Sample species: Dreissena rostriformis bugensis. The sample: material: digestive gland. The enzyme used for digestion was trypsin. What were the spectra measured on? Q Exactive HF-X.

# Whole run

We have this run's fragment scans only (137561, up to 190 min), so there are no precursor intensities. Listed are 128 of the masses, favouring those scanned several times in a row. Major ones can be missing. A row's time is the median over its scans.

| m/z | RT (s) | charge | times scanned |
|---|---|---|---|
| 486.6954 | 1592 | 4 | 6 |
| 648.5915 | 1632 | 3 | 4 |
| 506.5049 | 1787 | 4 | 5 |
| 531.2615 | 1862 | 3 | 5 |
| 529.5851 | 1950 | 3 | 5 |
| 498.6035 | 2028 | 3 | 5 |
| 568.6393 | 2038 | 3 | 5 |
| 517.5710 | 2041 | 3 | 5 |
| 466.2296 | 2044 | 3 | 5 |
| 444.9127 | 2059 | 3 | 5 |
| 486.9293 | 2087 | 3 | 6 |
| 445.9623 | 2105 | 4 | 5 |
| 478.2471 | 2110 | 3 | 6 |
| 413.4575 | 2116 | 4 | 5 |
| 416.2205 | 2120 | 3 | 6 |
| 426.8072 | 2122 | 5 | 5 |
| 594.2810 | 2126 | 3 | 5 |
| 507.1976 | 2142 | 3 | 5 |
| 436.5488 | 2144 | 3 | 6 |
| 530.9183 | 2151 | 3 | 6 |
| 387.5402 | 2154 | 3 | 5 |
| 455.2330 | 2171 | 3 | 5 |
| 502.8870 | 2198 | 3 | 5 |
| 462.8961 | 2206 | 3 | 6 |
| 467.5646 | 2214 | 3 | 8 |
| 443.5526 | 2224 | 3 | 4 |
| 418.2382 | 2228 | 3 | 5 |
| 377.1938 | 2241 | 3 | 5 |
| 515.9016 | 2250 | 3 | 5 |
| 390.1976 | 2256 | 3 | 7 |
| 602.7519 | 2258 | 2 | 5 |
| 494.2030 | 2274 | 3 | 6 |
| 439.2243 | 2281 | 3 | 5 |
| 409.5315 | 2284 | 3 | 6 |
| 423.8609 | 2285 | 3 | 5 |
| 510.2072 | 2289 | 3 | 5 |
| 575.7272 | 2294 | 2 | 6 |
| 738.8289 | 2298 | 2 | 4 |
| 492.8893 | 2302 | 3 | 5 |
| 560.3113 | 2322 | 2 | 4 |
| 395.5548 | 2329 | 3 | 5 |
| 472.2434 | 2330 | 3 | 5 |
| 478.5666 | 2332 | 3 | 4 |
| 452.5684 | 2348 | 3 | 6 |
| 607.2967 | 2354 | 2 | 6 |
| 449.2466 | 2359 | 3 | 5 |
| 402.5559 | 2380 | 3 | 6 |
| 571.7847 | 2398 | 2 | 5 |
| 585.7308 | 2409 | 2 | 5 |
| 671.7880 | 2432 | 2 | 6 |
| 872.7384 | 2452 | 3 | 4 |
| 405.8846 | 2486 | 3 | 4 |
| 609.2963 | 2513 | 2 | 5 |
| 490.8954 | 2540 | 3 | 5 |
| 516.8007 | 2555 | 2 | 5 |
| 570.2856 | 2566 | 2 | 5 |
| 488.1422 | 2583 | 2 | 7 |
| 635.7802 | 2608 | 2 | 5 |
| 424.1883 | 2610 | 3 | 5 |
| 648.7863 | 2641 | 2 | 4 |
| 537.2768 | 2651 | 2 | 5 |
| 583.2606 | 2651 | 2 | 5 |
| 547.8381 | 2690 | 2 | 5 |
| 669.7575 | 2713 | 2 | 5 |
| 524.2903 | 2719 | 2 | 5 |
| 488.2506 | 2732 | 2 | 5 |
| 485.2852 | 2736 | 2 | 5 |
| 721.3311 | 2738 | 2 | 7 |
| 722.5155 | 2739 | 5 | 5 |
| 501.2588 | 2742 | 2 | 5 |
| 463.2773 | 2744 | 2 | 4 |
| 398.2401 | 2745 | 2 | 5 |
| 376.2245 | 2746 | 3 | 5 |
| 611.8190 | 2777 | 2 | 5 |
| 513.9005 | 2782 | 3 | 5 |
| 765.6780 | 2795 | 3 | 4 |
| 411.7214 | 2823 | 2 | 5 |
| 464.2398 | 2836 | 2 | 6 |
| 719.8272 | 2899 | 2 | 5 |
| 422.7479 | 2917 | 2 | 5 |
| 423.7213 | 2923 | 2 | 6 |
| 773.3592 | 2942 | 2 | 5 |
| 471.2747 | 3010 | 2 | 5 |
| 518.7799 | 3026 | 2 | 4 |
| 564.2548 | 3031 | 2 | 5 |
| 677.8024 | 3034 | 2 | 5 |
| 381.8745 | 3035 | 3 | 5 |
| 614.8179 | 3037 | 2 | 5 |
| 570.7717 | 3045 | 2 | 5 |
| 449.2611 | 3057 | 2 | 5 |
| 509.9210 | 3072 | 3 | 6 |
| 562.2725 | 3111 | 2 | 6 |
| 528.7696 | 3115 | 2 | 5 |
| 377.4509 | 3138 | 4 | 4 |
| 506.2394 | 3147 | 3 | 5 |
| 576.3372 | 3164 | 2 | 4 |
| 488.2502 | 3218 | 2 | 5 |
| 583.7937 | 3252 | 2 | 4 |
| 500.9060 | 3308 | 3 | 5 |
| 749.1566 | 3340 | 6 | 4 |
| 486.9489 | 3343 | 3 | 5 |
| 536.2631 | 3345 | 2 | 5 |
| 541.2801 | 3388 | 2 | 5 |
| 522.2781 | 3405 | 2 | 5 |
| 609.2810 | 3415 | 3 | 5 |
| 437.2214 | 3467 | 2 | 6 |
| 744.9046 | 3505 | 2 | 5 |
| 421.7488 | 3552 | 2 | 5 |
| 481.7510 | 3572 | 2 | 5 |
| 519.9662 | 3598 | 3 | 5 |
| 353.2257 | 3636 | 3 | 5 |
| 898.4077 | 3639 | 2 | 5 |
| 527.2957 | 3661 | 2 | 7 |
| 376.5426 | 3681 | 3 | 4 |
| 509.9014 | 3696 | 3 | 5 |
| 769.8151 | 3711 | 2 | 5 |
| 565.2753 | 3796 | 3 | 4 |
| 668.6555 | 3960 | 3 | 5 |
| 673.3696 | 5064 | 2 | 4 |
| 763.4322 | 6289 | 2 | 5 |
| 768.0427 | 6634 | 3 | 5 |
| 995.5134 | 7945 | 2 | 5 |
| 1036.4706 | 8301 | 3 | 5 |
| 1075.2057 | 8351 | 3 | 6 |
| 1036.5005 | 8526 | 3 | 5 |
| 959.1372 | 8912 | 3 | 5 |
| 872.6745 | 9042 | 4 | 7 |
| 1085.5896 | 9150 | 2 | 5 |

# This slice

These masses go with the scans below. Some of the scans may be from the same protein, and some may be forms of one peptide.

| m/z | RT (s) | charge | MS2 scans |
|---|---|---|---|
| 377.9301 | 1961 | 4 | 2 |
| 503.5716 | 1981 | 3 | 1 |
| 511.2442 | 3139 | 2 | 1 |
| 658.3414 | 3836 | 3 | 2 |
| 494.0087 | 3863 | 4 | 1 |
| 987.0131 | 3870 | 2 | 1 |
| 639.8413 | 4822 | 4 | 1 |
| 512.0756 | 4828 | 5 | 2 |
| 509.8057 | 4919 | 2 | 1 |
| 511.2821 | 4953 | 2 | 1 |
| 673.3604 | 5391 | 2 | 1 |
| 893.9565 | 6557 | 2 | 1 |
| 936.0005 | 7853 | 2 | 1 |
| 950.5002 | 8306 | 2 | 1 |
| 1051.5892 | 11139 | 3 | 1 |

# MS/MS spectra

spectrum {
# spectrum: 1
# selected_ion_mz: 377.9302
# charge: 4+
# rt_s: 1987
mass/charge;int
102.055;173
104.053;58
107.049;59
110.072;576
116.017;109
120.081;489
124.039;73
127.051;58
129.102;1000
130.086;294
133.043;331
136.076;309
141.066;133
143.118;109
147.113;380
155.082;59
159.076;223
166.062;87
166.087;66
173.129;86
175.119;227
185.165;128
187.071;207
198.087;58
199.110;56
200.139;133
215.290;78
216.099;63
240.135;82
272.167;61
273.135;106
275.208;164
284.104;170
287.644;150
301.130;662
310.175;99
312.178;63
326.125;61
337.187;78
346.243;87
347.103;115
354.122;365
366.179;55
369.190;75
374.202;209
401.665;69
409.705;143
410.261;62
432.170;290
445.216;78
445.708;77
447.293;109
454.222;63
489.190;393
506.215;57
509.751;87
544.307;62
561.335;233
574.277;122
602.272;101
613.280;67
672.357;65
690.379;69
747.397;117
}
Marked peaks:
ion	m/z
y1 +K	147.113
y2 +K	275.208
y3 +A	346.243
y4 +T	447.293
y5 +N	561.335
y6 +E	690.379
y7 +G	747.397
y7(2+)	374.202
y8(2+) +C[+57.0215]	454.222
b3 +FHM[+15.9949]	432.170
b4 +G	489.190
b5 +I	602.272
y1-18	129.102
y1-17	130.086
y5-17	544.307
y5-18(2+)	272.167
y6-18	672.357
y8-18(2+)	445.216
y8-17(2+)	445.708
a5	574.277
internal C[+57.0215]GE	347.103
imm. E	102.055
imm. M	104.053
imm. H	110.072
imm. F	120.081
imm. C(cam)	133.043
Possible identities: {"FHM[+15.9949]GIC[+57.0215]GENTAKK": "70%", "FH[+15.9949]MGIC[+57.0215]GENTAKK": "25%"}

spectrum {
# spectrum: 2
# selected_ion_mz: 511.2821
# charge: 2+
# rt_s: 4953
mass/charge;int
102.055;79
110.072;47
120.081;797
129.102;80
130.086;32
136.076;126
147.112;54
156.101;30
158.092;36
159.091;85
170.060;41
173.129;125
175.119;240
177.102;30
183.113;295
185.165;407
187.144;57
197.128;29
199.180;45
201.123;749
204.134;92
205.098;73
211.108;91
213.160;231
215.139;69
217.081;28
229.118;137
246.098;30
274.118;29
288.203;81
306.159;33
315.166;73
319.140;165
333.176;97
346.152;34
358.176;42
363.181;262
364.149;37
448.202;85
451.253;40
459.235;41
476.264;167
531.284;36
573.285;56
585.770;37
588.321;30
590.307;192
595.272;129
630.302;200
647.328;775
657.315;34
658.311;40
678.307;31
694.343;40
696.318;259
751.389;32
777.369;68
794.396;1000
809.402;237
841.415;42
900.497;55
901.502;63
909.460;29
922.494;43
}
Marked peaks: none made
Possible identities: unidentified

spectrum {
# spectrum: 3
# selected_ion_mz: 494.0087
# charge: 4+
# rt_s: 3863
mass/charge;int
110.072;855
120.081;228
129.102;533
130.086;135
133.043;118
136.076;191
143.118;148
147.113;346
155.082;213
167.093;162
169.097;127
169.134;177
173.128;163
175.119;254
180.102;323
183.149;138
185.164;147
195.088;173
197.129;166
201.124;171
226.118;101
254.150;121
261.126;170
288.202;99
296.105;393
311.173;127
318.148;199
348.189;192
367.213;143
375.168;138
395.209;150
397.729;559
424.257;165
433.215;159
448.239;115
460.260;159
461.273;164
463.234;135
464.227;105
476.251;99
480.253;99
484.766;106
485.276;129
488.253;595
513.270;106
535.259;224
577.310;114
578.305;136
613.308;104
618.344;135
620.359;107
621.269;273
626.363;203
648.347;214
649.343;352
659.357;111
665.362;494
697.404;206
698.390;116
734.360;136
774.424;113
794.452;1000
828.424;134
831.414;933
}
Marked peaks:
ion	m/z
y1 +R	175.119
y4 +SGN	433.215
y6 +GM	621.269
y7 +I	734.360
y8 +P	831.414
y12(2+)	613.308
b6	578.305
b7 +A	649.343
imm. H	110.072
Possible identities: {"VNIHGGAVSLGHPIGMSGNR": "90%"}

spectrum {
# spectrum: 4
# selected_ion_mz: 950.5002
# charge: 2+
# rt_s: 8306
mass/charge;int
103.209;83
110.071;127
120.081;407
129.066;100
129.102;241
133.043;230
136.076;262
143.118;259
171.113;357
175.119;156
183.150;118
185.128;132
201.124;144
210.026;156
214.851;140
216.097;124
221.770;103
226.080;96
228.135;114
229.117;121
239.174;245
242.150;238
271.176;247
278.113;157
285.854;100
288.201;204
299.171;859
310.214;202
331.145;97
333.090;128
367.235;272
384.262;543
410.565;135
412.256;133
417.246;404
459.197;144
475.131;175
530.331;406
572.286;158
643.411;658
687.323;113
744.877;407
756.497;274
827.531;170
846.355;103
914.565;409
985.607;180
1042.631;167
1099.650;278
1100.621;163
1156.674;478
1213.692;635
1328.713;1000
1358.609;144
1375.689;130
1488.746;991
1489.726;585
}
Marked peaks:
ion	m/z
y2 +RL	288.201
y3 +E	417.246
y4 +I	530.331
y5 +L	643.411
y6 +I	756.497
y7 +A	827.531
y8 +S	914.565
y9 +A	985.607
y10 +G	1042.631
y11 +G	1099.650
y12 +G	1156.674
y13 +G	1213.692
y14 +N[+0.9840]	1328.713
y15 +C[+57.0215]	1488.746
y15(2+)	744.877
b2 +GL	171.113
b3 +A	242.150
b4 +G	299.171
b5 +I	412.256
b6 +C[+57.0215]	572.286
b7 +N[+0.9840]	687.323
y2-17	271.176
a2	143.118
a5	384.262
internal AG	129.066
internal LA	185.128
internal GAS	216.097
internal GIC[+57.0215]	331.145
imm. C(cam)	133.043
Possible identities: {"GLAGIC[+57.0215]N[+0.9840]GGGGASAILIERL": "99%"}

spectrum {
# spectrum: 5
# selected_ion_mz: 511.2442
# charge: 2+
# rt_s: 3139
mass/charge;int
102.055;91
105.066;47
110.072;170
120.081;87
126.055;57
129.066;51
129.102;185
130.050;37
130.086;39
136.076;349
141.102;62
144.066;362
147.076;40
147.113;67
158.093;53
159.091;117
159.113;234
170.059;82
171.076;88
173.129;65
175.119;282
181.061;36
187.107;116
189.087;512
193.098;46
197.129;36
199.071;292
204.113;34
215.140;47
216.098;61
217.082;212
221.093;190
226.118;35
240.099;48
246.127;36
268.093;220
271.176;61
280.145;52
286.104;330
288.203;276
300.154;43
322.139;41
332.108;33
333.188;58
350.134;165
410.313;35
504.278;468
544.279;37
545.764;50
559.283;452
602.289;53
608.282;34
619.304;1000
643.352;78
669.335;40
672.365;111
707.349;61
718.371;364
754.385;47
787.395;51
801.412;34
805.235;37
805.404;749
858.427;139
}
Marked peaks:
ion	m/z
y1 +R	175.119
y2 +L	288.203
y4 +SE	504.278
y5 +D	619.304
y6 +V	718.371
y7 +S	805.404
b2 +DT	217.082
y1-17	158.093
y2-17	271.176
y7-18	787.395
b2-18	199.071
b3-18	286.104
a2	189.087
internal SV-28	159.113
internal SV	187.107
internal DSE	332.108
imm. E	102.055
Possible identities: {"DTSVDSELR": "99%"}

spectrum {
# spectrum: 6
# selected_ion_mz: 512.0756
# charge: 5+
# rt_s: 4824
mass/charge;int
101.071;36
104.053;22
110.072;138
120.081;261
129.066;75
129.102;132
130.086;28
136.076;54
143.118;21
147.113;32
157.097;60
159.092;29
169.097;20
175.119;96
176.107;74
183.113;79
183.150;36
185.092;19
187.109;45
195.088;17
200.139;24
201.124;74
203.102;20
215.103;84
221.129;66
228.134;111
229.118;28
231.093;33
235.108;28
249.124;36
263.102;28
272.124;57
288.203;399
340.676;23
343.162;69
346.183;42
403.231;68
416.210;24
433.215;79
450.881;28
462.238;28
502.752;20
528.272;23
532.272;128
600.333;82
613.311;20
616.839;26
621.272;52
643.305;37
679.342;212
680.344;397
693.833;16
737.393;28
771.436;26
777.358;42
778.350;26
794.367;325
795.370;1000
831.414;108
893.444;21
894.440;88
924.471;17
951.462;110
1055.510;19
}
Against scan 3, this peptide measures about 583.34 Da heavier. The peaks in common include scan 3's y1, y4, y6, y8 and y12(2+).
Marked peaks:
ion	m/z
y1 +R	175.119
y3 +GN	346.183
y4 +S	433.215
y6 +GM	621.272
y8 +PI	831.414
y8(2+)	416.210
y12(2+)	613.311
b2 +LD	229.118
b12(2+)	616.839
a2	201.124
imm. M	104.053
imm. H	110.072
Possible identities: {"LDINKVNIHGGAVSLGHPIGMSGNR": "90%"}

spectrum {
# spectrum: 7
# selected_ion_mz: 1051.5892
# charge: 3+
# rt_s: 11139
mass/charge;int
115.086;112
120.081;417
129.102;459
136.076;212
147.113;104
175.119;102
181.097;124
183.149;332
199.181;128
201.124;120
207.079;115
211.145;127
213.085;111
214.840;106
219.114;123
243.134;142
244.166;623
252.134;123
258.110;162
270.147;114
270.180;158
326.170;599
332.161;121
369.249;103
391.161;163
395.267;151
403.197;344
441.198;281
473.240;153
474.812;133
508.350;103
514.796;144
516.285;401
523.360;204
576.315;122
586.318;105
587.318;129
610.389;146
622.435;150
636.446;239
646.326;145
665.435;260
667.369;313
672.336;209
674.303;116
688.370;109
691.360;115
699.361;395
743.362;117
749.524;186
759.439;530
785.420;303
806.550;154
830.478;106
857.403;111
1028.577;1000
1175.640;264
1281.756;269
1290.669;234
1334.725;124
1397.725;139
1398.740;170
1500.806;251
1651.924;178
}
Marked peaks:
ion	m/z
y1 +K	147.113
y2 +P	244.166
y7	759.439
y8 +A	830.478
y10 +PT	1028.577
y10(2+)	514.796
y11 +F	1175.640
y12 +D	1290.669
y14 +PI	1500.806
b6	665.435
b12	1281.756
b16	1651.924
y1-18	129.102
b2-17	211.145
internal ADA	258.110
internal IDP	326.170
internal PAY	332.161
internal GFAD	391.161
internal APAY	403.197
internal DPID	441.198
internal PIDF	473.240
imm. F	120.081
imm. Y	136.076
Possible identities: {"VKPLARILGFADAAIDPIDFPTAPAYAIPK with an M+1 precursor": "90%"}

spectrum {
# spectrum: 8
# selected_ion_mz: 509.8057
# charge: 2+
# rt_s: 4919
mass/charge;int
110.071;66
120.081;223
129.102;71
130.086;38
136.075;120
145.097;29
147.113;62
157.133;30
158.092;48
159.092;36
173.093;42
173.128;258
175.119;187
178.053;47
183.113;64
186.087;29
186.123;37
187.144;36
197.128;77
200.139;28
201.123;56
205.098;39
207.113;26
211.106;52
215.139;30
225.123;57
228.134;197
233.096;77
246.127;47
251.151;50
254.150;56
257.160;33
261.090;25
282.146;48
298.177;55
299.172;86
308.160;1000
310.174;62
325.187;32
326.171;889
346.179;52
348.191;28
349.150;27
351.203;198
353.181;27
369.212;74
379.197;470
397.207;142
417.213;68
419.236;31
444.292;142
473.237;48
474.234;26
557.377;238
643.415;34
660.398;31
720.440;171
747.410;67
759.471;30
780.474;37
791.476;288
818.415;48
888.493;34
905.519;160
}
Marked peaks:
ion	m/z
y1 +R	175.119
y4 +AVV	444.292
y5 +L	557.377
y6 +Y	720.440
y7 +A	791.476
y8 +N	905.519
b2 +IN	228.134
b3 +A	299.172
y1-17	158.092
y2-17	257.160
y8-17	888.493
b2-17	211.106
b3-17	282.146
a2	200.139
internal AYL	348.191
internal NAY	349.150
imm. Y	136.075
Possible identities: {"INAYLAVVR": "99%"}

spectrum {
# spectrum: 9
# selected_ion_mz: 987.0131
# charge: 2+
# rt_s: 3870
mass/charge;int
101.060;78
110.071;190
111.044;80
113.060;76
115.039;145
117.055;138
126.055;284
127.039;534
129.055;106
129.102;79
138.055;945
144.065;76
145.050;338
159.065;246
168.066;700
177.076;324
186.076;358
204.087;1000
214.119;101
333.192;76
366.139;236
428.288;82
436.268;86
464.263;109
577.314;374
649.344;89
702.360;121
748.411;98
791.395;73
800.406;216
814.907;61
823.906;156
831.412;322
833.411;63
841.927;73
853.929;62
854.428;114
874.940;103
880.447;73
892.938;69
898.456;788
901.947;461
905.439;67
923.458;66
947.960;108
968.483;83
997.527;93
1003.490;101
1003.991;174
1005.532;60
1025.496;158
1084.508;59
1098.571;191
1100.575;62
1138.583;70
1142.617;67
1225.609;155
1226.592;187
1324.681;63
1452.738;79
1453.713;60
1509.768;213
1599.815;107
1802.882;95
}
Marked peaks:
ion	m/z
y8	831.412
y9 +H	968.483
y10 +G	1025.496
y11 +L	1138.583
y12 +S	1225.609
y13 +V	1324.681
y15 +GA	1452.738
y16 +G	1509.768
y17(2+) +H	823.906
y18(2+) +I	880.447
b2 +VN	214.119
b4 +IH	464.263
b7 +GGA	649.344
b8 +V	748.411
b11 +SLG	1005.532
b12 +H	1142.617
y17-18(2+)	814.907
a4	436.268
imm. H	110.071
Possible identities: {"VNIHGGAVSLGHPIGMSGNR": "99%"}

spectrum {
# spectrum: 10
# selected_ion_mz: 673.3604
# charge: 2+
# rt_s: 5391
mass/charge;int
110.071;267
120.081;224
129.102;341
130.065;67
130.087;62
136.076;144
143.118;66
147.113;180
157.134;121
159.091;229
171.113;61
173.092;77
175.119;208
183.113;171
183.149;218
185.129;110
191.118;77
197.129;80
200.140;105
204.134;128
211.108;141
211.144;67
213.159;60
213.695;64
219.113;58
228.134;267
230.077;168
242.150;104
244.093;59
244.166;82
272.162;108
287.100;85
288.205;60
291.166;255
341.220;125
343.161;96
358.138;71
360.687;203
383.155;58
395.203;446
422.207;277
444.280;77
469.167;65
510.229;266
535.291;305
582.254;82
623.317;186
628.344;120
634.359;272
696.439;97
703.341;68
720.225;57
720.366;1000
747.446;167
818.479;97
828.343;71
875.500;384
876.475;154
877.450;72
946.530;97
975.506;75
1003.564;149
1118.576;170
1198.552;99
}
Marked peaks:
ion	m/z
y1 +K	147.113
y2 +G	204.134
y3 +S	291.166
y4 +M	422.207
y5 +L	535.291
y6 +V	634.359
y7 +I	747.446
y8 +A	818.479
y9 +G	875.500
y10 +A	946.530
y11 +G	1003.564
y12 +D	1118.576
b2 +LN	228.134
b3 +D	343.161
y1-18	129.102
y1-17	130.087
b2-17	211.108
b4-17	383.155
b6-18	510.229
b7-17	582.254
a2	200.140
internal GAI	242.150
internal DGA	244.093
internal NDG	287.100
internal GAIV	341.220
internal NDGA	358.138
Possible identities: {"LNDGAGAIVLMSGK": "99%"}

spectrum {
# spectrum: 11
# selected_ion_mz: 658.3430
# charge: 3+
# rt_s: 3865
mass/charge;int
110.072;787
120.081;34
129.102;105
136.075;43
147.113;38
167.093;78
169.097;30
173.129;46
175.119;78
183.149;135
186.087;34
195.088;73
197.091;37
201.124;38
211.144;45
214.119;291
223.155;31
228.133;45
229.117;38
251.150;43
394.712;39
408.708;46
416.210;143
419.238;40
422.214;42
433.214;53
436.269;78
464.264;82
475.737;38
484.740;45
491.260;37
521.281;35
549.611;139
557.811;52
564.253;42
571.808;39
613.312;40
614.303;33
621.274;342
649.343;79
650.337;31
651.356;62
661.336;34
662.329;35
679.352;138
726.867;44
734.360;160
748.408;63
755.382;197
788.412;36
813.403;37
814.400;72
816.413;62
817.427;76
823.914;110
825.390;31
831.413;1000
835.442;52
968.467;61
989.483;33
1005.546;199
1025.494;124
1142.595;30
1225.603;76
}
The same neutral mass as scan 3, in a different charge state and at about the same time. Shared peaks include that scan's b7, y1, y4, y6, y7, y8 and y12(2+).
Marked peaks:
ion	m/z
y1 +R	175.119
y4 +SGN	433.214
y5 +M	564.253
y6 +G	621.274
y7 +I	734.360
y8 +P	831.413
y8(2+)	416.210
y9 +H	968.467
y9(2+)	484.740
y10 +G	1025.494
y12 +SL	1225.603
y12(2+)	613.312
y15(2+) +GAV	726.867
y16(2+) +G	755.382
y17(2+) +H	823.914
y17(3+)	549.611
b2 +VN	214.119
b4 +IH	464.264
b5 +G	521.281
b7 +GA	649.343
b8 +V	748.408
b9 +S	835.442
b11 +LG	1005.546
b12 +H	1142.595
b12(2+)	571.808
y8-18	813.403
y8-17	814.400
y9-18(2+)	475.737
b2-17	197.091
b9-18	817.427
a4	436.269
internal HG-28	167.093
internal SL-28	173.129
internal PI-28	183.149
internal GGA	186.087
internal HG	195.088
internal SL	201.124
internal PI	211.144
internal IH-28	223.155
internal NI	228.133
internal IH	251.150
internal NIHG	422.214
imm. H	110.072
Possible identities: {"VNIHGGAVSLGHPIGMSGNR": "99%"}

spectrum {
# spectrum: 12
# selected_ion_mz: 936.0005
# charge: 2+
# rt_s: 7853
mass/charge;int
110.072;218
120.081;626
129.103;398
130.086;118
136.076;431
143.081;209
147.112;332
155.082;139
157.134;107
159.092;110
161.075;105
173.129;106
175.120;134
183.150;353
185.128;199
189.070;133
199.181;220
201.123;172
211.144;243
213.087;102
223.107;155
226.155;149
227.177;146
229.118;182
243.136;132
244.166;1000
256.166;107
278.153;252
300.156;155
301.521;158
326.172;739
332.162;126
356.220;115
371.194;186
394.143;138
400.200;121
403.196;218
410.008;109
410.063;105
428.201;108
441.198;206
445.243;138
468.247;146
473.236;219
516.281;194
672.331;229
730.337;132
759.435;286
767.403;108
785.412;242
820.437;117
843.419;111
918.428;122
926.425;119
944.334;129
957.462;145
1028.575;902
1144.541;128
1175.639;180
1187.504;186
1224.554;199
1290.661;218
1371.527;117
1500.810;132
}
Marked peaks:
ion	m/z
y1 +K	147.112
y2 +P	244.166
y7	759.435
y10 +PTA	1028.575
y11 +F	1175.639
y12 +D	1290.661
y14 +PI	1500.810
b2 +AA	143.081
b3 +I	256.166
b4 +D	371.194
b5 +P	468.247
b8 +IDF	843.419
y1-18	129.103
y1-17	130.086
y2-18	226.155
internal AID	300.156
internal IDP	326.172
internal PAY	332.162
internal APAY	403.196
internal DPID	441.198
internal YAIP	445.243
internal PIDF	473.236
internal PAYAI	516.281
imm. F	120.081
imm. Y	136.076
Possible identities: {"AAIDPIDFPTAPAYAIPK": "99%"}

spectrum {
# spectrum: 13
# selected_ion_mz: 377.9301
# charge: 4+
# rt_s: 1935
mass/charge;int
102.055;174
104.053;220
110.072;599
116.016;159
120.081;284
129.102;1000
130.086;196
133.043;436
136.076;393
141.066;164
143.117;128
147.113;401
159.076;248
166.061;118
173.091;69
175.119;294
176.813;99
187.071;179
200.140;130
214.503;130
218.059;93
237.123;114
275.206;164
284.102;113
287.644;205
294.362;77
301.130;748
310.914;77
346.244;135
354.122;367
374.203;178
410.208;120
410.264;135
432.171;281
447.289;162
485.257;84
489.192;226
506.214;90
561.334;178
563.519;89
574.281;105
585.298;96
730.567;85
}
Marked peaks:
ion	m/z
y1 +K	147.113
y2 +K	275.206
y3 +A	346.244
y4 +T	447.289
y5 +N	561.334
y7(2+) +GE	374.203
b3 +FHM[+15.9949]	432.171
b4 +G	489.192
y1-18	129.102
y1-17	130.086
imm. E	102.055
imm. M	104.053
imm. H	110.072
imm. F	120.081
imm. C(cam)	133.043
Possible identities: {"FHM[+15.9949]GIC[+57.0215]GENTAKK": "80%", "FH[+15.9949]MGIC[+57.0215]GENTAKK": "20%"}

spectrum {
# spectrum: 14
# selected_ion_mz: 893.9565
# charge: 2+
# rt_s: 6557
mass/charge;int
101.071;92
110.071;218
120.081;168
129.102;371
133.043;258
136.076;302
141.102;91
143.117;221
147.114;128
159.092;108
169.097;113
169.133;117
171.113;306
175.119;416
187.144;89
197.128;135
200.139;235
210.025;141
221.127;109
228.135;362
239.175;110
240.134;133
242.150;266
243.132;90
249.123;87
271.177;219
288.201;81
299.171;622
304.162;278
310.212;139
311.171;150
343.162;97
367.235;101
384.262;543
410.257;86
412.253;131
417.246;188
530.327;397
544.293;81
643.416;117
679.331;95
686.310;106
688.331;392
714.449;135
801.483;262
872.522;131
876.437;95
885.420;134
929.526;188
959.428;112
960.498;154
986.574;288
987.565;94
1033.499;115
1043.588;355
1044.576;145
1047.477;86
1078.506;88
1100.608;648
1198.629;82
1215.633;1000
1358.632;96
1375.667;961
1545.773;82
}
Against scan 4, this peptide measures about 113.09 Da lighter. Shared peaks include scan 4's b2, b3, b4 and b5. Shifted by that mass: scan 4's y2 to 175.119 (y1 here), y3 to 304.162 (y2 here), y4 to 417.246 (y3 here), y5 to 530.327 (y4 here), y6 to 643.416 (y5 here).
Marked peaks:
ion	m/z
y1 +R	175.119
y2 +E	304.162
y3 +I	417.246
y4 +L	530.327
y5 +I	643.416
y6 +A	714.449
y7 +S	801.483
y8 +A	872.522
y10 +GG	986.574
y11 +G	1043.588
y12 +G	1100.608
y13 +N[+0.9840]	1215.633
y14 +C[+57.0215]	1375.667
y14(2+)	688.331
y16 +GI	1545.773
b2 +GL	171.113
b3 +A	242.150
b4 +G	299.171
b5 +I	412.253
y14-17	1358.632
y14-18(2+)	679.331
a2	143.117
a4	271.177
a5	384.262
internal IE	243.132
imm. C(cam)	133.043
Possible identities: {"GLAGIC[+57.0215]N[+0.9840]GGGGASAILIER": "99%"}

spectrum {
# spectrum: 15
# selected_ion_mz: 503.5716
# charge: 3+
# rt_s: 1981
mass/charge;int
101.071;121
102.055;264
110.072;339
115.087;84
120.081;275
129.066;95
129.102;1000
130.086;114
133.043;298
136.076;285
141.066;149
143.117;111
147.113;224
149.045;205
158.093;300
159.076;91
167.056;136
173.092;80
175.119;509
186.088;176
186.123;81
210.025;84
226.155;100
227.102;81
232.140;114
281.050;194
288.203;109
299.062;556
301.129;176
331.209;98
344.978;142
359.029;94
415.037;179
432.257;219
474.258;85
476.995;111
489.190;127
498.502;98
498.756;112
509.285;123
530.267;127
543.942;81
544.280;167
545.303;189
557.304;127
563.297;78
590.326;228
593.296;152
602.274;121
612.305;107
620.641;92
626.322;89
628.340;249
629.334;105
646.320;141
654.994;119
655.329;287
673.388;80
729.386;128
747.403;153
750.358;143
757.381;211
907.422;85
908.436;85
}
Marked peaks:
ion	m/z
y1 +K	147.113
y7	747.403
y8 +C[+57.0215]	907.422
b4	489.190
b5 +I	602.274
y1-18	129.102
y1-17	130.086
y7-18	729.386
y10-18(2+)	530.267
imm. E	102.055
imm. H	110.072
imm. F	120.081
imm. C(cam)	133.043
Possible identities: {"FHM[+15.9949]GIC[+57.0215]GENTAKK": "80%", "FH[+15.9949]MGIC[+57.0215]GENTAKK": "5%"}

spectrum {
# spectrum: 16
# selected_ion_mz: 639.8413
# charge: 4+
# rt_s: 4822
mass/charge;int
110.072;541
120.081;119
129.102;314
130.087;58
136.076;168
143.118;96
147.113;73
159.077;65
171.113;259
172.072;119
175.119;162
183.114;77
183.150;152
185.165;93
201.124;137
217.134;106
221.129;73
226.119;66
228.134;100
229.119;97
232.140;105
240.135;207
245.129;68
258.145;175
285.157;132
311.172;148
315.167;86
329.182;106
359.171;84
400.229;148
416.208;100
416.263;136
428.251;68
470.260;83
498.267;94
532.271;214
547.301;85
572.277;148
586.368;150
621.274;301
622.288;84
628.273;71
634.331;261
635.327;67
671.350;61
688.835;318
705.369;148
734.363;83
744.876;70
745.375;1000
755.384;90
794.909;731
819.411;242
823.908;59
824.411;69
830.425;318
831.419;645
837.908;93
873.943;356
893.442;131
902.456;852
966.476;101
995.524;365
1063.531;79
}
Same neutral mass as scan 6, at another charge and at about the same time. The peaks in common include that scan's b2, y1, y6, y8 and y8(2+).
Marked peaks:
ion	m/z
y1 +R	175.119
y6	621.274
y7 +I	734.363
y8 +P	831.419
y8(2+)	416.208
y16(2+)	755.384
y17(2+) +H	823.908
b2 +LD	229.119
y7-17(2+)	359.171
a2	201.124
imm. H	110.072
y17(2+) M+1	824.411
Possible identities: {"LDINKVNIHGGAVSLGHPIGMSGNR": "90%"}
Likely also present: LGSAVITREDEC[+57.0215]GLALGR, 3+, precursor 639.66. Ions: b2 171.113, y2 232.140, b3 258.145, b4 329.182, y4 416.263, b5 428.251, y6 586.368

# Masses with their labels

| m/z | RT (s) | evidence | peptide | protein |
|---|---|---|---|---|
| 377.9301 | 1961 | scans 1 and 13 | FHM[+15.9949]GIC[+57.0215]GENTAKK (site uncertain) | acetyl-CoA C-acetyltransferase (A0A9D4CQF0) |
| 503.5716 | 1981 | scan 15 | FHM[+15.9949]GIC[+57.0215]GENTAKK (site uncertain) | acetyl-CoA C-acetyltransferase (A0A9D4CQF0) |
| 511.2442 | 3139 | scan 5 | DTSVDSELR | Vitellogenin domain-containing protein (A0A9D4HE65) |
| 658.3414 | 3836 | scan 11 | VNIHGGAVSLGHPIGMSGNR | acetyl-CoA C-acetyltransferase (A0A9D4CQF0) |
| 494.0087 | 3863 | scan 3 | VNIHGGAVSLGHPIGMSGNR | acetyl-CoA C-acetyltransferase (A0A9D4CQF0) |
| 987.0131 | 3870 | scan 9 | VNIHGGAVSLGHPIGMSGNR | acetyl-CoA C-acetyltransferase (A0A9D4CQF0) |
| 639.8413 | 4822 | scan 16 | LDINKVNIHGGAVSLGHPIGMSGNR | acetyl-CoA C-acetyltransferase (A0A9D4CQF0) |
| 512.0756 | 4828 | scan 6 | LDINKVNIHGGAVSLGHPIGMSGNR | acetyl-CoA C-acetyltransferase (A0A9D4CQF0) |
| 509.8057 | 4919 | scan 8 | INAYLAVVR | Vitellogenin domain-containing protein (A0A9D4HE65) |
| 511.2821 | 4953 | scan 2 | unassigned | - |
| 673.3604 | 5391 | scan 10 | LNDGAGAIVLMSGK | acetyl-CoA C-acetyltransferase (A0A9D4CQF0) |
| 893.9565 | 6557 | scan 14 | GLAGIC[+57.0215]N[+0.9840]GGGGASAILIER | acetyl-CoA C-acetyltransferase (A0A9D4CQF0) |
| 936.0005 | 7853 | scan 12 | AAIDPIDFPTAPAYAIPK | acetyl-CoA C-acetyltransferase (A0A9D4CQF0) |
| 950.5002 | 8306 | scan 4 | GLAGIC[+57.0215]N[+0.9840]GGGGASAILIERL | acetyl-CoA C-acetyltransferase (A0A9D4CQF0) |
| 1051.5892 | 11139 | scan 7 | VKPLARILGFADAAIDPIDFPTAPAYAIPK with an M+1 precursor | acetyl-CoA C-acetyltransferase (A0A9D4CQF0) |

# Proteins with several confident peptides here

- Scans 1, 3, 4, 6, 7, 9, 10, 11, 12, 13, 14, 15 and 16: 8 peptides of acetyl-CoA C-acetyltransferase (DPMN_055698, A0A9D4CQF0, Dreissena polymorpha). These scans cover residues 180-192, 274-287, 294-323, 357-381 and 396-415 of its 415 residues.
- Scans 5 and 8: 2 peptides of Vitellogenin domain-containing protein (DPMN_105049, A0A9D4HE65, Dreissena polymorpha). These scans cover residues 10-27 of its 53 residues.